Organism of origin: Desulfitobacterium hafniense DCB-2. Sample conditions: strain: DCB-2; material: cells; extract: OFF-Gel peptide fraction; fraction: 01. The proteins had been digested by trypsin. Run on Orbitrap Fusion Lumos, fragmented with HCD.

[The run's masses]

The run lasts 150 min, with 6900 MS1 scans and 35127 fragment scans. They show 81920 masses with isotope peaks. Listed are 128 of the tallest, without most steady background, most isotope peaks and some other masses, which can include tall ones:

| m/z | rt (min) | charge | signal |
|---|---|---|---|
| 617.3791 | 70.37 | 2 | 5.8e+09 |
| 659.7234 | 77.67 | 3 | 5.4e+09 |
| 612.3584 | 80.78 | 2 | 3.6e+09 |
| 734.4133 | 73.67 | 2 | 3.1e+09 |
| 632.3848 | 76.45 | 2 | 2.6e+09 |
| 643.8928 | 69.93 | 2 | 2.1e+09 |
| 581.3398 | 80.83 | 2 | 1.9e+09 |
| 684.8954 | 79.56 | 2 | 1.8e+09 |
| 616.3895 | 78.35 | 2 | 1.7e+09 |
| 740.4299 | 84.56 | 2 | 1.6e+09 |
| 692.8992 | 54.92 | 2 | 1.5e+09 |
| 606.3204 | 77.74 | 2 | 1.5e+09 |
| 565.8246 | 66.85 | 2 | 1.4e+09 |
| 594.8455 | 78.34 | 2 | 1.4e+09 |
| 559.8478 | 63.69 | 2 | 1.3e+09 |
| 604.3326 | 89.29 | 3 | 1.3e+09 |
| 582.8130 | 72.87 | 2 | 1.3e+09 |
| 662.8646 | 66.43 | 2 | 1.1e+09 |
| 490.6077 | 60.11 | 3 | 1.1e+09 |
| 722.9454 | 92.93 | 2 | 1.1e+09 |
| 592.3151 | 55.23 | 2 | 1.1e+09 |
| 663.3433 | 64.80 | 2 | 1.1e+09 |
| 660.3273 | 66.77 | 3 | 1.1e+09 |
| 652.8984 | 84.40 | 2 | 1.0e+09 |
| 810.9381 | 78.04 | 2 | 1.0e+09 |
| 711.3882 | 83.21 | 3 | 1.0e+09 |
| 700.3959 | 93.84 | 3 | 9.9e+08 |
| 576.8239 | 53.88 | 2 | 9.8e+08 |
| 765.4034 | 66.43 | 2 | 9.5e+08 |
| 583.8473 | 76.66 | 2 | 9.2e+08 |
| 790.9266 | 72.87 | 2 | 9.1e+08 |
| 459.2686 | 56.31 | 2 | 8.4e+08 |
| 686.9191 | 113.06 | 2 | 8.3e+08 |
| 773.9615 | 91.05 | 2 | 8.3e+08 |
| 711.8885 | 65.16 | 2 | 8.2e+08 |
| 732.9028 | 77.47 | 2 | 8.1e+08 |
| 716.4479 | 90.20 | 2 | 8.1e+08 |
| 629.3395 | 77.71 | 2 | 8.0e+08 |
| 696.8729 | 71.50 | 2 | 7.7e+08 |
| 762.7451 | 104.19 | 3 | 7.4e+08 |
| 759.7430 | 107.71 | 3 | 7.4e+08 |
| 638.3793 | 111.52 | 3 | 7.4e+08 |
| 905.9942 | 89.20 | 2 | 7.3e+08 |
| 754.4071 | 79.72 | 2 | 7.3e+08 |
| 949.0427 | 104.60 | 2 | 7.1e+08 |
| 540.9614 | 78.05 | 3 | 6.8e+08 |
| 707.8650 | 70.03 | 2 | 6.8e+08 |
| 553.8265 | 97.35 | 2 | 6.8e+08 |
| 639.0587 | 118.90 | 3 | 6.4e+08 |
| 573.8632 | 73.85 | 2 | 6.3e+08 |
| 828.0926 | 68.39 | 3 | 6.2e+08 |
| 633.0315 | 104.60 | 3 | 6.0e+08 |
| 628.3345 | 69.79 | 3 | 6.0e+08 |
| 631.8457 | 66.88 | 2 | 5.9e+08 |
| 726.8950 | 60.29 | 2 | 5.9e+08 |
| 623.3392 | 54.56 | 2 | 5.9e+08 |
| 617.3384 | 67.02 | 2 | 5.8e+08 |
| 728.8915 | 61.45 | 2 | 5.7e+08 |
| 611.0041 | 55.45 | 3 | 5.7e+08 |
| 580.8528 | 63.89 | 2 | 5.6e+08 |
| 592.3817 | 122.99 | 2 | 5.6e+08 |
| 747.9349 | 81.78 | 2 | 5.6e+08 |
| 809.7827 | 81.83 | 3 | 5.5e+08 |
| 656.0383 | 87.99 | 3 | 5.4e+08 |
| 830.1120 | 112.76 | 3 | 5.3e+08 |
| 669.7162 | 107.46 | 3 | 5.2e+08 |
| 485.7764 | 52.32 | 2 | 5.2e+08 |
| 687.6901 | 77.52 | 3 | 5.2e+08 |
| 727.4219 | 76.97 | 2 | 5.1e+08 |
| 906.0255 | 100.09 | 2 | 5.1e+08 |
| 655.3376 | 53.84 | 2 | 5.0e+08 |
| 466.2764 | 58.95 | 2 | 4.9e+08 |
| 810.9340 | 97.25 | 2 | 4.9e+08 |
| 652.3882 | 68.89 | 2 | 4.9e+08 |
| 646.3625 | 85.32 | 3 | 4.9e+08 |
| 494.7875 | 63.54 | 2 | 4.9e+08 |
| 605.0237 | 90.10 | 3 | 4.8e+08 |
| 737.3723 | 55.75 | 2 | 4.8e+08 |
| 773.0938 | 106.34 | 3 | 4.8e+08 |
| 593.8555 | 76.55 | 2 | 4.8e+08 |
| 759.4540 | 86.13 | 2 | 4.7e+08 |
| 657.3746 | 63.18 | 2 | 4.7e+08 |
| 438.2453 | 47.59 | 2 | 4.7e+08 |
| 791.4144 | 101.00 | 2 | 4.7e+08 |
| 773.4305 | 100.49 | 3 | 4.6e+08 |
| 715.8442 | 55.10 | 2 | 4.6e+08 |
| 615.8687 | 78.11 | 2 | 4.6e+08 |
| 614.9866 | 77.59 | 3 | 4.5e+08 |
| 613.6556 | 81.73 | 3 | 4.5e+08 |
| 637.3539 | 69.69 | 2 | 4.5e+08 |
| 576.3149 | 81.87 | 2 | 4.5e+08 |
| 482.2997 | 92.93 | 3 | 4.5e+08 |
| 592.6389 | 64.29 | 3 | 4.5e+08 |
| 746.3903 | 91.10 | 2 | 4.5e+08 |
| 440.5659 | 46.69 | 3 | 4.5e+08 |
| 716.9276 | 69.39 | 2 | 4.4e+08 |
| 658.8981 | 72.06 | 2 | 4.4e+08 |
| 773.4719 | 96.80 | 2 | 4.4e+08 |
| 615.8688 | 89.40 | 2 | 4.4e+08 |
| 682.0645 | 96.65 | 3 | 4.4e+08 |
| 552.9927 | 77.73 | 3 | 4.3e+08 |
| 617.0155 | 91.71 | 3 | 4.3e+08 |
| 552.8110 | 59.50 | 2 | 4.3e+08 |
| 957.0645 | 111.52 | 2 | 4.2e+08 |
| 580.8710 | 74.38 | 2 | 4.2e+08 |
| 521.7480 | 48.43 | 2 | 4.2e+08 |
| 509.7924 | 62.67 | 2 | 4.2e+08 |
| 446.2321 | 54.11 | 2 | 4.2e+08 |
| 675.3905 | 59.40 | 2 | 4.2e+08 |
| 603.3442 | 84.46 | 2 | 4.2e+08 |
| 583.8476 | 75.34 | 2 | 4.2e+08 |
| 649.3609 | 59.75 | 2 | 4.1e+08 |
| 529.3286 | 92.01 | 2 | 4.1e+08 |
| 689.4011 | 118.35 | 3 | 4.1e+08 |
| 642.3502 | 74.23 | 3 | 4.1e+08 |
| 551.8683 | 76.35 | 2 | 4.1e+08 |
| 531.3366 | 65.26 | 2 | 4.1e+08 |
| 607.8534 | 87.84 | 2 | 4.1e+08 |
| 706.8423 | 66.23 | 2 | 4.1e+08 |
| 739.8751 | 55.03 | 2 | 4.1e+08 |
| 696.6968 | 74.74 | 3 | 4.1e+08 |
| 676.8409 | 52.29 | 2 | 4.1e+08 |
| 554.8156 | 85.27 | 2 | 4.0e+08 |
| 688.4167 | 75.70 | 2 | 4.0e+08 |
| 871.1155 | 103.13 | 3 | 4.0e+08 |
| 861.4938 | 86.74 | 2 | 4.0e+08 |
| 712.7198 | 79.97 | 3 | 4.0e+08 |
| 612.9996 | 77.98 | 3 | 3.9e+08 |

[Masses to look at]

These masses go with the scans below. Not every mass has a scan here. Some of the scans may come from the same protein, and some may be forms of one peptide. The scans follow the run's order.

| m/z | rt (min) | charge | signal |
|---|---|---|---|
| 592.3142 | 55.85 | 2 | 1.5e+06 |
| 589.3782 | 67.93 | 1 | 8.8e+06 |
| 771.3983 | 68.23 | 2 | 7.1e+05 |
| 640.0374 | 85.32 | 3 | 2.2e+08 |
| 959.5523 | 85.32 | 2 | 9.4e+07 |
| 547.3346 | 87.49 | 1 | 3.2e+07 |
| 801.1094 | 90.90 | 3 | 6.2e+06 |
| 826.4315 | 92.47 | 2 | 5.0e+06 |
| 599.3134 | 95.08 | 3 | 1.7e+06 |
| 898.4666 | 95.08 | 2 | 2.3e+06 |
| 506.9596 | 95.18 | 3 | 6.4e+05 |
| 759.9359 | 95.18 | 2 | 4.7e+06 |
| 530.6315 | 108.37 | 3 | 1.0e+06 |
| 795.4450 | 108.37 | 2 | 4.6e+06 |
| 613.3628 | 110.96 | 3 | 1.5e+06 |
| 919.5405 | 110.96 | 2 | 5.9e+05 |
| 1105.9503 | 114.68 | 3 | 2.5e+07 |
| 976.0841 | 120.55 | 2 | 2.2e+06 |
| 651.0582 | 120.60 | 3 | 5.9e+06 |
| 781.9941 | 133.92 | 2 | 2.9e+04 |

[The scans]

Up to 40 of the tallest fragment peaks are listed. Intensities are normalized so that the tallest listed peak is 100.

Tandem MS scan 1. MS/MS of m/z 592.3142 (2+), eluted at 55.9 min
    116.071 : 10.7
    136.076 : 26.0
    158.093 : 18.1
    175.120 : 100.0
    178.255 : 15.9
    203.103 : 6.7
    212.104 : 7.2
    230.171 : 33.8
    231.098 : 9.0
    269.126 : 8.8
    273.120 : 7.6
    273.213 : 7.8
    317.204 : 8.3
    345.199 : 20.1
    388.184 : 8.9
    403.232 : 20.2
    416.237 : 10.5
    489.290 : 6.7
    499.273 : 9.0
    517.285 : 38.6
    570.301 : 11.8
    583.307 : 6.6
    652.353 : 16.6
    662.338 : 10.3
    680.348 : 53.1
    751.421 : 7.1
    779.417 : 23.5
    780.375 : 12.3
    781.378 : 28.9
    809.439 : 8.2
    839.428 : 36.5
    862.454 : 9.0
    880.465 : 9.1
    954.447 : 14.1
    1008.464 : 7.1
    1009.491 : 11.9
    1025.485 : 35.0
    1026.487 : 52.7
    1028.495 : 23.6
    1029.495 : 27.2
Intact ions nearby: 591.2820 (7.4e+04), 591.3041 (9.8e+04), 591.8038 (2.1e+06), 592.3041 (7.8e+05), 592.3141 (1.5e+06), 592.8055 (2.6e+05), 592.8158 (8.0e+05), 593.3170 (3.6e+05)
Annotated peaks: 175.120 = y1 +R, 839.428 = y7, 345.199 = b1 +[TMT6plex]-D, 416.237 = b2 +A, 517.285 = b3 +T, 680.348 = b4 +Y, 779.417 = b5 +V, 880.465 = b6 +T, 158.093 = y1-NH3, 388.184 = y3-NH3, 499.273 = b3-H2O, 662.338 = b4-H2O, 862.454 = b6-H2O, 317.204 = a1, 489.290 = a3, 652.353 = a4, 751.421 = a5, 583.307 = precursor-H2O++, 203.103 = internal-TE-CO, 231.098 = internal-TE, 136.076 = imm(Y), 230.171 = cleaved tag
Putative peptide: [TMT6plex]-DATYVTER (0.99)
From: Hydrogen:quinone oxidoreductase (Dhaf_2742, B8FWF6)

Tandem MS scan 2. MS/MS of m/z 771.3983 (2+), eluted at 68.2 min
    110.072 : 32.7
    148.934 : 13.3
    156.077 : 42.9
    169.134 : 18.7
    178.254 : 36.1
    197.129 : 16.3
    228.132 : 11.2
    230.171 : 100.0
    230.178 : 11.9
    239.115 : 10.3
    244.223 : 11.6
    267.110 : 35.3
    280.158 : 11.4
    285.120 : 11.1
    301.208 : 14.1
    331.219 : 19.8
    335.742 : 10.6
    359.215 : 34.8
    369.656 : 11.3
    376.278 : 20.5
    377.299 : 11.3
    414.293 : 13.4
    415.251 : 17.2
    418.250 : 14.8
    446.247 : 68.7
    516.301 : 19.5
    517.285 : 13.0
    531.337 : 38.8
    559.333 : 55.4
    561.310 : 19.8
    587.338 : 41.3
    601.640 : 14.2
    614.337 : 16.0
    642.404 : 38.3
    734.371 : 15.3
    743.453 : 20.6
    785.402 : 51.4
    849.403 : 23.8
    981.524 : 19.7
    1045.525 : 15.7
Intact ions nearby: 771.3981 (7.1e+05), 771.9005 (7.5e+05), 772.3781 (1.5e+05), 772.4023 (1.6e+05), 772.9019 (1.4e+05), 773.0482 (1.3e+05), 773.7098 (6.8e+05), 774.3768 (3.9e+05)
Annotated peaks: 156.077 = y1 +H, 285.120 = y2 +E, 415.251 = b3 +[TMT6plex]-GAG, 516.301 = b4 +T, 587.338 = b5 +A, 734.371 = b6 +M[Oxidation], 849.403 = b7 +D, 1045.525 = b9 +PV, 267.110 = y2-H2O, 785.402 = b7-CH4SO, 981.524 = b9-CH4SO, 110.072 = imm(H), 230.171 = cleaved tag
Putative peptide: [TMT6plex]-GAGTAM[Oxidation]DPVLVEH (0.98)
From: Metal dependent phosphohydrolase (Dhaf_4392, B8FVJ5)

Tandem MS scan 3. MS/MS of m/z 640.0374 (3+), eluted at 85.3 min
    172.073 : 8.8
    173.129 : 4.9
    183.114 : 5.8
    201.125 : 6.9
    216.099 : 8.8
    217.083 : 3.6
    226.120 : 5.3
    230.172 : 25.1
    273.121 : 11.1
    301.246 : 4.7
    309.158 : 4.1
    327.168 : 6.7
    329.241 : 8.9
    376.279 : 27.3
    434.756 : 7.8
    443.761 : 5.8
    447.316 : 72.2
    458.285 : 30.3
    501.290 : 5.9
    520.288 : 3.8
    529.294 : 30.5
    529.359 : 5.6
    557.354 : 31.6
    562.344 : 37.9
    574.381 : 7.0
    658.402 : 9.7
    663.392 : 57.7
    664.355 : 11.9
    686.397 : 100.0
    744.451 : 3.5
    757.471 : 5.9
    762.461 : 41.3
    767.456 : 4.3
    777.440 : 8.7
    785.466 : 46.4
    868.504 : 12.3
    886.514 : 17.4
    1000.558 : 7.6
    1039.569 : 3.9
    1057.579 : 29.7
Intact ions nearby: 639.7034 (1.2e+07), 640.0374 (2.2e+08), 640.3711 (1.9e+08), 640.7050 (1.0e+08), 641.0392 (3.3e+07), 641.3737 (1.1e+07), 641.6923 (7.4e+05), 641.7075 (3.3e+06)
Annotated peaks: 376.279 = y1 +K[TMT6plex], 447.316 = y2 +A, 562.344 = y3 +D, 663.392 = y4 +T, 762.461 = y5 +V, 329.241 = b1 +[TMT6plex]-V, 458.285 = b2 +E, 557.354 = b3 +V, 686.397 = b4 +E, 785.466 = b5 +V, 886.514 = b6 +T, 1000.558 = b7 +N, 1057.579 = b8 +G, 744.451 = y5-H2O, 767.456 = b5-H2O, 868.504 = b6-H2O, 1039.569 = b8-H2O, 301.246 = a1, 529.359 = a3, 658.402 = a4, 757.471 = a5, 172.073 = internal-NG, 173.129 = internal-VT-CO, 183.114 = internal-VT-H2O, 201.125 = internal-VT, 216.099 = internal-TN, 217.083 = internal-TD, 273.121 = internal-TNG, 230.172 = cleaved tag
Putative peptide: [TMT6plex]-VEVEVTNGVVTDAK[TMT6plex] (0.99)
From: Hydrogen:quinone oxidoreductase (Dhaf_2742, B8FWF6)

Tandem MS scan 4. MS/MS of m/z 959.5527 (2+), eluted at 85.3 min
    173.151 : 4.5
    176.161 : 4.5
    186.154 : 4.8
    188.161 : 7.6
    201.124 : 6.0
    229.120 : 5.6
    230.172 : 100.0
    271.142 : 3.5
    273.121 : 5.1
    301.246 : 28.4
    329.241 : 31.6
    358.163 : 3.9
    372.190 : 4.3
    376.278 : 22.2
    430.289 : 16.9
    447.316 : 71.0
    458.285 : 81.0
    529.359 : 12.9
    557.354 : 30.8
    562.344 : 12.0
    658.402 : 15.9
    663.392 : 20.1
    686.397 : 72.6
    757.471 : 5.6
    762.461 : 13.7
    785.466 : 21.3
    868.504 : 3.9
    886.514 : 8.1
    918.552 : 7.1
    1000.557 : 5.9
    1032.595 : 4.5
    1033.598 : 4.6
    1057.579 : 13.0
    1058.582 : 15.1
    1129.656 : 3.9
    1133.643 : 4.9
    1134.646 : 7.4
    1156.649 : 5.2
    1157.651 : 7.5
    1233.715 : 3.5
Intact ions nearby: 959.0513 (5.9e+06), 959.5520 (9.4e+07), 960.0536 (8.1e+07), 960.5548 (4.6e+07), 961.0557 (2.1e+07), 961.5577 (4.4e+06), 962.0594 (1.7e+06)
Same neutral mass as scan 3, at another charge and at about the same time. Recurring here: scan 3's b6, b7, b8, y1, y2, y3, y4 and y5.
Annotated peaks: 376.278 = y1 +K[TMT6plex], 447.316 = y2 +A, 562.344 = y3 +D, 663.392 = y4 +T, 762.461 = y5 +V, 918.552 = y7 +GV, 1032.595 = y8 +N, 1133.643 = y9 +T, 329.241 = b1 +[TMT6plex]-V, 458.285 = b2 +E, 557.354 = b3 +V, 686.397 = b4 +E, 785.466 = b5 +V, 886.514 = b6 +T, 1000.557 = b7 +N, 1057.579 = b8 +G, 1156.649 = b9 +V, 868.504 = b6-H2O, 301.246 = a1, 430.289 = a2, 529.359 = a3, 658.402 = a4, 757.471 = a5, 201.124 = internal-VT, 229.120 = internal-EV, 271.142 = internal-NGV, 273.121 = internal-TNG, 358.163 = internal-EVE, 372.190 = internal-VTNG, 230.172 = cleaved tag, 1033.598 = y8 13C, 1058.582 = b8 13C
Putative peptide: [TMT6plex]-VEVEVTNGVVTDAK[TMT6plex] (0.99)
From: Hydrogen:quinone oxidoreductase (Dhaf_2742, B8FWF6)

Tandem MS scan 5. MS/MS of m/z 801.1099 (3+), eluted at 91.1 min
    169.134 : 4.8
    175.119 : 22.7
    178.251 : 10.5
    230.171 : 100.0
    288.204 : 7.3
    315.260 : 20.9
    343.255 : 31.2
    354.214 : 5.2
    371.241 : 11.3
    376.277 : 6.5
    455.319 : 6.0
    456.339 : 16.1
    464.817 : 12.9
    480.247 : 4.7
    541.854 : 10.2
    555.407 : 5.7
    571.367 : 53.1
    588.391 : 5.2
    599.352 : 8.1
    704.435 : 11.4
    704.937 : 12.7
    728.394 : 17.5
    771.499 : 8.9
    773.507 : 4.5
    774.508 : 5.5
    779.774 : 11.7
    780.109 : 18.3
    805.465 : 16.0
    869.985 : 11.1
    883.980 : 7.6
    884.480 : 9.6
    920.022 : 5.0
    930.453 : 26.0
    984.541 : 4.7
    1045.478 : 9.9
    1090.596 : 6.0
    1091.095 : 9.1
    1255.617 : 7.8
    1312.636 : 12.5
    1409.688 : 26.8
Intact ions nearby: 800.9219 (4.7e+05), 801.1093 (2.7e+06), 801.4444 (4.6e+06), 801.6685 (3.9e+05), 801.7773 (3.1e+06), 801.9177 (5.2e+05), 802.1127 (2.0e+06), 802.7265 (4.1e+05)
Annotated peaks: 175.119 = y1 +R, 288.204 = y2 +I, 343.255 = b1 +[TMT6plex]-I, 456.339 = b2 +L, 571.367 = b3 +D, 464.817 = b4++ +K[TMT6plex], 541.854 = b6++ +PG, 704.435 = b9++ +PLD, 805.465 = b11++ +SD, 869.985 = b12++ +E, 371.241 = y3-CH4SO, 599.352 = y5-CH4SO, 728.394 = y6-CH4SO, 930.453 = y8-CH4SO, 1045.478 = y9-CH4SO, 1255.617 = y11-CH4SO, 1312.636 = y12-CH4SO, 1409.688 = y13-CH4SO, 315.260 = a1, 779.774 = precursor-CH4SO+++, 480.247 = internal-PGPLD, 230.171 = cleaved tag, 704.937 = b9++ 13C, 780.109 = precursor-CH4SO+++ 13C
Putative peptide: [TMT6plex]-ILDK[TMT6plex]PGPLDSDEVEM[Oxidation]IR (0.99)
From: Metal dependent phosphohydrolase (Dhaf_4392, B8FVJ5)

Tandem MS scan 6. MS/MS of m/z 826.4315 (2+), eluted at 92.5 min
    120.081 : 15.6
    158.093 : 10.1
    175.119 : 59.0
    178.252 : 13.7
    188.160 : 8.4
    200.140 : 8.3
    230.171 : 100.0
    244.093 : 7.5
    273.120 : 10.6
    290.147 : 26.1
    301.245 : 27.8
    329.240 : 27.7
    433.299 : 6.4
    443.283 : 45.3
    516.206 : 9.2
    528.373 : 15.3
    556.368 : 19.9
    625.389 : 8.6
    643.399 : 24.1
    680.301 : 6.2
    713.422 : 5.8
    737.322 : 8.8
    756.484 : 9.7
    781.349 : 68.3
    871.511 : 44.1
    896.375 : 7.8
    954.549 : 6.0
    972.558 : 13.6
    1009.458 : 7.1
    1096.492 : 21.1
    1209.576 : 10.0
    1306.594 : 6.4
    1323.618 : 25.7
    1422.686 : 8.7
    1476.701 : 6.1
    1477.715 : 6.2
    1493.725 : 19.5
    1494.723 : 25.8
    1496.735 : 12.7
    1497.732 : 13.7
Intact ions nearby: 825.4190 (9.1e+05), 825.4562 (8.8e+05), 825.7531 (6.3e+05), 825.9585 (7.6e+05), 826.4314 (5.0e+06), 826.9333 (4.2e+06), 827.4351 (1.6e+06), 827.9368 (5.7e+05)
Annotated peaks: 175.119 = y1 +R, 290.147 = y2 +D, 680.301 = y5 +FNE, 781.349 = y6 +T, 896.375 = y7 +D, 1009.458 = y8 +L, 1096.492 = y9 +S, 1209.576 = y10 +I, 1323.618 = y11 +N, 329.240 = b1 +[TMT6plex]-V, 443.283 = b2 +N, 556.368 = b3 +I, 643.399 = b4 +S, 756.484 = b5 +L, 871.511 = b6 +D, 972.558 = b7 +T, 158.093 = y1-NH3, 273.120 = y2-NH3, 516.206 = y4-NH3, 1306.594 = y11-NH3, 625.389 = b4-H2O, 954.549 = b7-H2O, 301.245 = a1, 528.373 = a3, 244.093 = internal-NE, 120.081 = imm(F), 230.171 = cleaved tag
Putative peptide: [TMT6plex]-VNISLDTFNEDR (0.99)
From: GTP 3',8-cyclase (moaA, B8FNT1)

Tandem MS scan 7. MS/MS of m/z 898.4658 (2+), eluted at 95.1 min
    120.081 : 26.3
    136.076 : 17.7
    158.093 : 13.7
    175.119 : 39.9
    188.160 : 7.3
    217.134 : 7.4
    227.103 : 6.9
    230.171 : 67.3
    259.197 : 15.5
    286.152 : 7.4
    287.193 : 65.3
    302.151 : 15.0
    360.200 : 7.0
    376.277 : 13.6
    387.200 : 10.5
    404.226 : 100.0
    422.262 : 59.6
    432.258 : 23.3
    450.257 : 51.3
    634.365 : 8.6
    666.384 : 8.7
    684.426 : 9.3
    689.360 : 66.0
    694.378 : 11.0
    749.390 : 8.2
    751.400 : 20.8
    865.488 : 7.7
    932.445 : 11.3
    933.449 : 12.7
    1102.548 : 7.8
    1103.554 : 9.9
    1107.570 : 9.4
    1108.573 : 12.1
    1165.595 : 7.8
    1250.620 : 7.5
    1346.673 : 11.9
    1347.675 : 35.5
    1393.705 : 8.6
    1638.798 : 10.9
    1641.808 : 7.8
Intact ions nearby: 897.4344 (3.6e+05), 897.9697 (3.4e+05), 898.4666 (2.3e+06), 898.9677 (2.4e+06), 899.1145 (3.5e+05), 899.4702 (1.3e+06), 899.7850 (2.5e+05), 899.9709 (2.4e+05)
Annotated peaks: 175.119 = y1 +R, 404.226 = y4 +TGA, 689.360 = y7 +GLD, 932.445 = y10 +GAD, 1102.548 = y12 +GI, 1346.673 = y14 +PF, 287.193 = b1 +[TMT6plex]-G, 450.257 = b2 +Y, 694.378 = b4 +PF, 751.400 = b5 +G, 1107.570 = b9, 158.093 = y1-NH3, 286.152 = y3-NH3, 387.200 = y4-NH3, 259.197 = a1, 422.262 = a2, 666.384 = a4, 302.151 = internal-PFG, 120.081 = imm(F), 136.076 = imm(Y), 230.171 = cleaved tag, 933.449 = y10 13C, 1103.554 = y12 13C, 1108.573 = b9 13C
Putative peptide: [TMT6plex]-GYPFGIGADGLDTGAR (0.99)
From: Metal dependent phosphohydrolase (Dhaf_4392, B8FVJ5)

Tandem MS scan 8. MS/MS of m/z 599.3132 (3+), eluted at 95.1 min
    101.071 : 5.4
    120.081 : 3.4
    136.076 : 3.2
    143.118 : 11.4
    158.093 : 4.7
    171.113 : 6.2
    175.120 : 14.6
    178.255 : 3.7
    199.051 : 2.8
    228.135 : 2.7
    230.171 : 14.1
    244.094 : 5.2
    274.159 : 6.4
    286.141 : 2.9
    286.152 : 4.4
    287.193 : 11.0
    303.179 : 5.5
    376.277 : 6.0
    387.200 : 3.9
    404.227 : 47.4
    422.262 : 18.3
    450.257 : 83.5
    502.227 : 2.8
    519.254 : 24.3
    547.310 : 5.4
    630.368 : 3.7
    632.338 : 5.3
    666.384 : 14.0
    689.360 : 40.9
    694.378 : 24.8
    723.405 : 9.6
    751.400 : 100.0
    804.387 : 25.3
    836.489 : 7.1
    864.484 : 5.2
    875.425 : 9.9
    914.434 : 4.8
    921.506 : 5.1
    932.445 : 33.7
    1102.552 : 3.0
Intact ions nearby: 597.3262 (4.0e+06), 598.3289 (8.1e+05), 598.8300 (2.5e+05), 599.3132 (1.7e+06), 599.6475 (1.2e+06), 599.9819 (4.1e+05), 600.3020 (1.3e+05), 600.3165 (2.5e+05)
The same neutral mass as scan 7, in a different charge state and at about the same time. The peaks in common include that scan's b2, b4, b5, y1, y4, y7, y10 and y12.
Annotated peaks: 175.120 = y1 +R, 303.179 = y3 +GA, 404.227 = y4 +T, 519.254 = y5 +D, 632.338 = y6 +L, 689.360 = y7 +G, 804.387 = y8 +D, 875.425 = y9 +A, 932.445 = y10 +G, 1102.552 = y12 +GI, 287.193 = b1 +[TMT6plex]-G, 450.257 = b2 +Y, 547.310 = b3 +P, 694.378 = b4 +F, 751.400 = b5 +G, 864.484 = b6 +I, 921.506 = b7 +G, 158.093 = y1-NH3, 286.152 = y3-NH3, 387.200 = y4-NH3, 502.227 = y5-NH3, 914.434 = y10-H2O, 422.262 = a2, 666.384 = a4, 723.405 = a5, 836.489 = a6, 143.118 = internal-GI-CO, 171.113 = internal-GI, 228.135 = internal-GIG, 244.094 = internal-GAD, 286.141 = internal-DGL, 120.081 = imm(F), 136.076 = imm(Y), 230.171 = cleaved tag
Putative peptide: [TMT6plex]-GYPFGIGADGLDTGAR (0.99)
From: Metal dependent phosphohydrolase (Dhaf_4392, B8FVJ5)

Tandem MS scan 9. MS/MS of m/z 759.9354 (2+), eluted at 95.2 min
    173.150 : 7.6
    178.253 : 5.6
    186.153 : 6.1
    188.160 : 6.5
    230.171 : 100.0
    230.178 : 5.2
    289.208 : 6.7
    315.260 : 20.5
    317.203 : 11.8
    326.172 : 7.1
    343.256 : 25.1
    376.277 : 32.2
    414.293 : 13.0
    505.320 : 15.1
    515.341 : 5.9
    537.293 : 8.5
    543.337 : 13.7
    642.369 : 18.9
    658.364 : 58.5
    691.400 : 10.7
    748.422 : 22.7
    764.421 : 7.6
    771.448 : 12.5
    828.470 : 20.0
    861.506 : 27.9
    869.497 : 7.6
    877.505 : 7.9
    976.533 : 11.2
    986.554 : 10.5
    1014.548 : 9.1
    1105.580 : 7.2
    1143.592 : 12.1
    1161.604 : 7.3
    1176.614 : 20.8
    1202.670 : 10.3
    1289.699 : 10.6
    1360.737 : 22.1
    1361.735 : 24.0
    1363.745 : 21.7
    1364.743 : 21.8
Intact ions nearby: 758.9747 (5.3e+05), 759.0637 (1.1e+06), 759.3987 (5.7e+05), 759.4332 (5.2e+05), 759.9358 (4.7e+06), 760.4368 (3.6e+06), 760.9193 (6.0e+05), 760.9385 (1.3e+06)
Annotated peaks: 376.277 = y1 +K[TMT6plex], 505.320 = y2 +E, 691.400 = y3 +W, 748.422 = y4 +G, 861.506 = y5 +L, 976.533 = y6 +D, 1105.580 = y7 +E, 1176.614 = y8 +A, 343.256 = b1 +[TMT6plex]-L, 414.293 = b2 +A, 543.337 = b3 +E, 658.364 = b4 +D, 771.448 = b5 +L, 828.470 = b6 +G, 1014.548 = b7 +W, 1143.592 = b8 +E, 315.260 = a1, 515.341 = a3, 986.554 = a7, 230.171 = cleaved tag
Putative peptide: [TMT6plex]-LAEDLGWEK[TMT6plex] (0.99)
From: Metal dependent phosphohydrolase (Dhaf_4392, B8FVJ5)

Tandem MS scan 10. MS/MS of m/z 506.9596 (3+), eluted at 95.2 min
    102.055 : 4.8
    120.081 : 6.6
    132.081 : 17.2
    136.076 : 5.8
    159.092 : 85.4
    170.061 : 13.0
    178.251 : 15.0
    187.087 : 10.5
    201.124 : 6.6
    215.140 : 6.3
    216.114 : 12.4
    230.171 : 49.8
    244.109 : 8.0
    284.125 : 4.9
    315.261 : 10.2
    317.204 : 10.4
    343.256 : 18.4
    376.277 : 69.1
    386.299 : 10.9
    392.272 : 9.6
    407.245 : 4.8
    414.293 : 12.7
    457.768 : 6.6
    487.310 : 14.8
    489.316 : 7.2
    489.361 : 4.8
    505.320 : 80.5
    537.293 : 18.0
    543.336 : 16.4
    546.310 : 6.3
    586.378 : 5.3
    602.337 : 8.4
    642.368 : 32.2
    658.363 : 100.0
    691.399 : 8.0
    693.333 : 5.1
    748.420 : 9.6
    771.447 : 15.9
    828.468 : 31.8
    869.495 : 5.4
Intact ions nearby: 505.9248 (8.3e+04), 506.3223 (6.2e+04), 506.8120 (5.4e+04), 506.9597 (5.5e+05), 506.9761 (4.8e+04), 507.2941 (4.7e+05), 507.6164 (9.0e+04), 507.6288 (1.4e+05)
Same neutral mass as scan 9, in a different charge state and at about the same time. The peaks in common include scan 9's b3, b4, b5, b6, y1, y2, y3 and y4.
Annotated peaks: 376.277 = y1 +K[TMT6plex], 505.320 = y2 +E, 691.399 = y3 +W, 748.420 = y4 +G, 343.256 = b1 +[TMT6plex]-L, 414.293 = b2 +A, 543.336 = b3 +E, 658.363 = b4 +D, 771.447 = b5 +L, 828.468 = b6 +G, 487.310 = y2-H2O, 315.261 = a1, 386.299 = a2, 216.114 = internal-GW-CO, 244.109 = internal-GW, 102.055 = imm(E), 159.092 = imm(W), 230.171 = cleaved tag
Putative peptide: [TMT6plex]-LAEDLGWEK[TMT6plex] (0.99)
From: Metal dependent phosphohydrolase (Dhaf_4392, B8FVJ5)

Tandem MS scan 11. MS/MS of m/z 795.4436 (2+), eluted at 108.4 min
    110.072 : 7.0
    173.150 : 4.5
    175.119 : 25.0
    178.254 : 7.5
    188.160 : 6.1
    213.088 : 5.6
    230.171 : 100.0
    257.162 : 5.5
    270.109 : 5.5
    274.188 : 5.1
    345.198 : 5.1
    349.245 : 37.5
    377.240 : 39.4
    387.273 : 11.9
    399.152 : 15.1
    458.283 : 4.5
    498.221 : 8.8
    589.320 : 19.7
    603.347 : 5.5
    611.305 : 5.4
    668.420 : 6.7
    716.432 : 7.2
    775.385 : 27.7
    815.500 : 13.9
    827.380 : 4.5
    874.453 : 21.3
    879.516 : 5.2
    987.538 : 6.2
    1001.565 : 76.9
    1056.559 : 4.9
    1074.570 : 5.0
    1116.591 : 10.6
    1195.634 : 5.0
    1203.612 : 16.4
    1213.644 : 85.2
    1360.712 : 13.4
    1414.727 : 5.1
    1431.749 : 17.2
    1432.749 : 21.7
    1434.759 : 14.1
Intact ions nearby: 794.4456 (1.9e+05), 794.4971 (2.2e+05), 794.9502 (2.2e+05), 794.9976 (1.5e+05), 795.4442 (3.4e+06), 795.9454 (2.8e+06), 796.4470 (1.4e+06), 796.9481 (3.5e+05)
Annotated peaks: 175.119 = y1 +R, 274.188 = y2 +V, 387.273 = y3 +I, 603.347 = y5 +SE, 716.432 = y6 +L, 815.500 = y7 +V, 1001.565 = y9 +GE, 1116.591 = y10 +D, 1213.644 = y11 +P, 377.240 = b1 +[TMT6plex]-F, 589.320 = b3 +PD, 775.385 = b5 +GE, 874.453 = b6 +V, 987.538 = b7 +L, 1074.570 = b8 +S, 1203.612 = b9 +E, 257.162 = y2-NH3, 1195.634 = y11-H2O, 1056.559 = b8-H2O, 349.245 = a1, 213.088 = internal-PD, 270.109 = internal-PDG, 399.152 = internal-PDGE, 498.221 = internal-PDGEV, 611.305 = internal-PDGEVL, 230.171 = cleaved tag
Putative peptide: [TMT6plex]-FPDGEVLSEIVR (0.99)
From: Metal dependent phosphohydrolase (Dhaf_4392, B8FVJ5)

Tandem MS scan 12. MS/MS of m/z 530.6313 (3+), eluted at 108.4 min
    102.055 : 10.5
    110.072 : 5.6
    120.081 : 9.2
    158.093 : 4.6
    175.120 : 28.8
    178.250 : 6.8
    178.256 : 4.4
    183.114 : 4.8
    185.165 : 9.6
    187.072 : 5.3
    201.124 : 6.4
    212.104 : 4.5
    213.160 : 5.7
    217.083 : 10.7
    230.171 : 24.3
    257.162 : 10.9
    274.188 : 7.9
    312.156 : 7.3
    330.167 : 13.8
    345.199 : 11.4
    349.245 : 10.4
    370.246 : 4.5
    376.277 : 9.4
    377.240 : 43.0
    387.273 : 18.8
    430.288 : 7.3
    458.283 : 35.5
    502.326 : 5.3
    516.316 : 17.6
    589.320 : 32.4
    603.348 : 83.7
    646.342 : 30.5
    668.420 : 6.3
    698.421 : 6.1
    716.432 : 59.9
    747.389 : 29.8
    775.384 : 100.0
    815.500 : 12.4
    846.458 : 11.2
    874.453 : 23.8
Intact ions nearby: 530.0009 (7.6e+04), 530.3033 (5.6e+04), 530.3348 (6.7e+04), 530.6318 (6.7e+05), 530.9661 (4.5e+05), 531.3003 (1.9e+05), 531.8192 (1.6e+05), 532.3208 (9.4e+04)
Same neutral mass as scan 11, at another charge and at about the same time. Shared peaks include scan 11's b5, b6, y1, y2, y3, y5, y6 and y7.
Annotated peaks: 175.120 = y1 +R, 274.188 = y2 +V, 387.273 = y3 +I, 516.316 = y4 +E, 603.348 = y5 +S, 716.432 = y6 +L, 815.500 = y7 +V, 377.240 = b1 +[TMT6plex]-F, 589.320 = b3 +PD, 646.342 = b4 +G, 775.384 = b5 +E, 874.453 = b6 +V, 158.093 = y1-NH3, 257.162 = y2-NH3, 370.246 = y3-NH3, 698.421 = y6-H2O, 349.245 = a1, 747.389 = a5, 846.458 = a6, 183.114 = internal-LS-H2O, 185.165 = internal-VL-CO, 187.072 = internal-GE, 201.124 = internal-LS, 213.160 = internal-VL, 217.083 = internal-SE, 312.156 = internal-LSE-H2O, 330.167 = internal-LSE, 102.055 = imm(E), 120.081 = imm(F), 230.171 = cleaved tag
Putative peptide: [TMT6plex]-FPDGEVLSEIVR (0.99)
From: Metal dependent phosphohydrolase (Dhaf_4392, B8FVJ5)

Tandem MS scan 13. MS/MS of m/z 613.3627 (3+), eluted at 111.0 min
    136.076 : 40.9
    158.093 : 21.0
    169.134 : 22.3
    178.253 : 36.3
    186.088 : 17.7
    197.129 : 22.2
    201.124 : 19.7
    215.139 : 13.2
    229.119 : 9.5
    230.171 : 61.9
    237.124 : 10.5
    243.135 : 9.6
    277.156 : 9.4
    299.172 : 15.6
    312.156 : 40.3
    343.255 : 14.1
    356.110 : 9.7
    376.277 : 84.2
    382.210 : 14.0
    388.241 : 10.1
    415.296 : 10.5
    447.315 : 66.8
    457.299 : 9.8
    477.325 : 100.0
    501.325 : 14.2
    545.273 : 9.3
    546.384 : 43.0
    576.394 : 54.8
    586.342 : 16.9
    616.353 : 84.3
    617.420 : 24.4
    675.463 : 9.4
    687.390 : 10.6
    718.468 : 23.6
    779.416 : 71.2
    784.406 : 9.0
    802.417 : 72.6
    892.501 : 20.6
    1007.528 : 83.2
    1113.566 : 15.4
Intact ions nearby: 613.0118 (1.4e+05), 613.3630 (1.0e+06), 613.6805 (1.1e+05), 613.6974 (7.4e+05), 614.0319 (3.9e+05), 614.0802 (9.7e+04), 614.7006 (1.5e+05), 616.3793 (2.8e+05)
Annotated peaks: 376.277 = y1 +K[TMT6plex], 447.315 = y2 +A, 546.384 = y3 +V, 617.420 = y4 +A, 718.468 = y5 +T, 388.241 = b2 +[TMT6plex]-SA, 501.325 = b3 +L, 616.353 = b4 +D, 779.416 = b5 +Y, 892.501 = b6 +L, 1007.528 = b7 +D, 197.129 = internal-IT-H2O, 201.124 = internal-LD-CO, 215.139 = internal-IT, 229.119 = internal-LD, 277.156 = internal-YL, 136.076 = imm(Y), 230.171 = cleaved tag
Putative peptide: [TMT6plex]-SALDYLDITAVAK[TMT6plex] (0.99)
From: Hydrogen:quinone oxidoreductase (Dhaf_2742, B8FWF6)

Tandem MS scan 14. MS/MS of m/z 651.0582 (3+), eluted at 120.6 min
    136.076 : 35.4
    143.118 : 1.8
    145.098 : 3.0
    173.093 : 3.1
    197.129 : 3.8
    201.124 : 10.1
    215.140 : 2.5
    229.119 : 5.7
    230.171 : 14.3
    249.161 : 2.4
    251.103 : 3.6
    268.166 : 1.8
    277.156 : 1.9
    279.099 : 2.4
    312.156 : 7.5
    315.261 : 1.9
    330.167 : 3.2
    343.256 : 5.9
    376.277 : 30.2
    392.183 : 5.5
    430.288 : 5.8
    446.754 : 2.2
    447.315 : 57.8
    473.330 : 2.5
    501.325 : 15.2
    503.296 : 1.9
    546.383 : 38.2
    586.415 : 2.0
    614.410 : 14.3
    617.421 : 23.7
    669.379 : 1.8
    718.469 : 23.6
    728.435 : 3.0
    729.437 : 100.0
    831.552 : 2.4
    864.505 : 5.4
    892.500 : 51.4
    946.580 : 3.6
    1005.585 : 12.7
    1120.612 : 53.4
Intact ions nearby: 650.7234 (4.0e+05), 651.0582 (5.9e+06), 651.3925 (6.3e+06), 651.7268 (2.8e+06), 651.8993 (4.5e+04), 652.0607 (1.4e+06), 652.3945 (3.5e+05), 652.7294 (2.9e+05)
Compared with scan 13, this peptide measures about 113.09 Da heavier. Shared peaks include that scan's y1, y2, y3, y4 and y5. Shifted by that mass: that scan's b2 to 501.325 (b3 here), b3 to 614.410 (b4 here), b4 to 729.437 (b5 here), b5 to 892.500 (b6 here), b6 to 1005.585 (b7 here).
Annotated peaks: 376.277 = y1 +K[TMT6plex], 447.315 = y2 +A, 546.383 = y3 +V, 617.421 = y4 +A, 718.469 = y5 +T, 831.552 = y6 +I, 946.580 = y7 +D, 669.379 = y10++ +DYL, 343.256 = b1 +[TMT6plex]-L, 430.288 = b2 +S, 501.325 = b3 +A, 614.410 = b4 +L, 729.437 = b5 +D, 892.500 = b6 +Y, 1005.585 = b7 +L, 1120.612 = b8 +D, 315.261 = a1, 473.330 = a3, 586.415 = a4, 864.505 = a6, 145.098 = internal-TA-CO, 173.093 = internal-TA, 197.129 = internal-IT-H2O, 201.124 = internal-LD-CO, 215.140 = internal-IT, 229.119 = internal-LD, 249.161 = internal-YL-CO, 251.103 = internal-DY-CO, 277.156 = internal-YL, 279.099 = internal-DY, 312.156 = internal-DIT-H2O, 330.167 = internal-DIT, 392.183 = internal-LDY, 136.076 = imm(Y), 230.171 = cleaved tag
Putative peptide: [TMT6plex]-LSALDYLDITAVAK[TMT6plex] (0.99)
From: Hydrogen:quinone oxidoreductase (Dhaf_2742, B8FWF6)

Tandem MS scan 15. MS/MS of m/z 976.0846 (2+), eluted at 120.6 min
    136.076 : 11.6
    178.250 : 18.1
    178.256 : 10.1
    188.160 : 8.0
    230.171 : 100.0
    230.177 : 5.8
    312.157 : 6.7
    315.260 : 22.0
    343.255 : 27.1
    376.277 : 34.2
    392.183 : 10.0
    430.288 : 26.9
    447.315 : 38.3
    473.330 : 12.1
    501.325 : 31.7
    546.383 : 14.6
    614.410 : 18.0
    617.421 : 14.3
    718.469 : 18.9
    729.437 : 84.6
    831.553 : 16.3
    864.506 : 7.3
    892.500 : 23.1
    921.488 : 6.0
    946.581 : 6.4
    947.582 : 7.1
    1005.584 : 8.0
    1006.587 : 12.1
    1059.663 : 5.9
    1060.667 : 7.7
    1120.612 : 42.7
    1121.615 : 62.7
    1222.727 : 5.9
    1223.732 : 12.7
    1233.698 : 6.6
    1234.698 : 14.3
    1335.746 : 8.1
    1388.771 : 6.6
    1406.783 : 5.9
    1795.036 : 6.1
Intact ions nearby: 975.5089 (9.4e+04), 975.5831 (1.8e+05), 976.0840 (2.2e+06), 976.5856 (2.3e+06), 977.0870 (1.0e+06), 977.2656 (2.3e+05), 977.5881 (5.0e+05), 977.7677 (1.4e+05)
The same neutral mass as scan 14, in a different charge state and at about the same time. Recurring here: scan 14's b8, y1, y2, y3, y4, y5, y6 and y7.
Annotated peaks: 376.277 = y1 +K[TMT6plex], 447.315 = y2 +A, 546.383 = y3 +V, 617.421 = y4 +A, 718.469 = y5 +T, 831.553 = y6 +I, 946.581 = y7 +D, 1059.663 = y8 +L, 1222.727 = y9 +Y, 343.255 = b1 +[TMT6plex]-L, 430.288 = b2 +S, 501.325 = b3 +A, 614.410 = b4 +L, 729.437 = b5 +D, 892.500 = b6 +Y, 1005.584 = b7 +L, 1120.612 = b8 +D, 1233.698 = b9 +I, 315.260 = a1, 473.330 = a3, 864.506 = a6, 392.183 = internal-LDY, 136.076 = imm(Y), 230.171 = cleaved tag, 947.582 = y7 13C, 1060.667 = y8 13C
Putative peptide: [TMT6plex]-LSALDYLDITAVAK[TMT6plex] (0.99)
From: Hydrogen:quinone oxidoreductase (Dhaf_2742, B8FWF6)

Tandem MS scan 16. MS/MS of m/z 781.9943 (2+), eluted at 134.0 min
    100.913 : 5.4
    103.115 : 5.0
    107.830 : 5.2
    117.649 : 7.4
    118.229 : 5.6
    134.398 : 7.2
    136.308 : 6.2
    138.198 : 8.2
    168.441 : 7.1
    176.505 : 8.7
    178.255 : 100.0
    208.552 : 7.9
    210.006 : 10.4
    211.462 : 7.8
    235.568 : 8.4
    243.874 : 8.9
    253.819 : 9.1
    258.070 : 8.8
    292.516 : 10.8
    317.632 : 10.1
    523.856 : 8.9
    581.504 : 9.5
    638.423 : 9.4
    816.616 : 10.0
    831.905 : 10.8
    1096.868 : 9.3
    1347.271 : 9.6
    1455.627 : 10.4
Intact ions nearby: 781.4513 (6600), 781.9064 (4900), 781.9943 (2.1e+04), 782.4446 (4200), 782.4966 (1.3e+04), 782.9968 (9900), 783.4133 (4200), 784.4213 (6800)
Annotated peaks: none
Putative peptide: no reliable match

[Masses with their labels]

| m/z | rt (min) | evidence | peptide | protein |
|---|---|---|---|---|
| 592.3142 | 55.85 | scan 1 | [TMT6plex]-DATYVTER | Hydrogen:quinone oxidoreductase (B8FWF6) |
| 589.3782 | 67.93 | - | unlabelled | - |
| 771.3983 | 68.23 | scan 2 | [TMT6plex]-GAGTAM[Oxidation]DPVLVEH | Metal dependent phosphohydrolase (B8FVJ5) |
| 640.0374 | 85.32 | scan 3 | [TMT6plex]-VEVEVTNGVVTDAK[TMT6plex] | Hydrogen:quinone oxidoreductase (B8FWF6) |
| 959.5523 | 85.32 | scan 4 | [TMT6plex]-VEVEVTNGVVTDAK[TMT6plex] | Hydrogen:quinone oxidoreductase (B8FWF6) |
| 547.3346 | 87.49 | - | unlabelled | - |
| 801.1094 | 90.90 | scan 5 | [TMT6plex]-ILDK[TMT6plex]PGPLDSDEVEM[Oxidation]IR | Metal dependent phosphohydrolase (B8FVJ5) |
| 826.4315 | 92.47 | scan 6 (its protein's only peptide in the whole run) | [TMT6plex]-VNISLDTFNEDR | moaA (rests on one peptide) |
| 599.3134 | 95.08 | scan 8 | [TMT6plex]-GYPFGIGADGLDTGAR | Metal dependent phosphohydrolase (B8FVJ5) |
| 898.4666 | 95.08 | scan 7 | [TMT6plex]-GYPFGIGADGLDTGAR | Metal dependent phosphohydrolase (B8FVJ5) |
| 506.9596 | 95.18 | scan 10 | [TMT6plex]-LAEDLGWEK[TMT6plex] | Metal dependent phosphohydrolase (B8FVJ5) |
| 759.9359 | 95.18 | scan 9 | [TMT6plex]-LAEDLGWEK[TMT6plex] | Metal dependent phosphohydrolase (B8FVJ5) |
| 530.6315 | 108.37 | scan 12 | [TMT6plex]-FPDGEVLSEIVR | Metal dependent phosphohydrolase (B8FVJ5) |
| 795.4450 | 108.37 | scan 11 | [TMT6plex]-FPDGEVLSEIVR | Metal dependent phosphohydrolase (B8FVJ5) |
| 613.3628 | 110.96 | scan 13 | [TMT6plex]-SALDYLDITAVAK[TMT6plex] | Hydrogen:quinone oxidoreductase (B8FWF6) |
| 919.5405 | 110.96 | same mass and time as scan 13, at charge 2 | [TMT6plex]-SALDYLDITAVAK[TMT6plex] | Hydrogen:quinone oxidoreductase (B8FWF6) |
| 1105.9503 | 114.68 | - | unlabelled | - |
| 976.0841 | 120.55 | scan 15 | [TMT6plex]-LSALDYLDITAVAK[TMT6plex] | Hydrogen:quinone oxidoreductase (B8FWF6) |
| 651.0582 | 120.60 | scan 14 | [TMT6plex]-LSALDYLDITAVAK[TMT6plex] | Hydrogen:quinone oxidoreductase (B8FWF6) |
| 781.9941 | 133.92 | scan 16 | unlabelled | - |

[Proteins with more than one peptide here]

- Scans 1, 3, 4, 13, 14 and 15: 4 peptides of Hydrogen:quinone oxidoreductase (Dhaf_2742, B8FWF6). These scans cover residues 18-31, 51-58 and 110-123 of its 518 residues.
- Scans 2, 5, 7, 8, 9, 10, 11 and 12: 5 peptides of Metal dependent phosphohydrolase (Dhaf_4392, B8FVJ5). These scans cover residues 103-114, 259-267, 291-307, 341-356 and 389-401 of its 407 residues.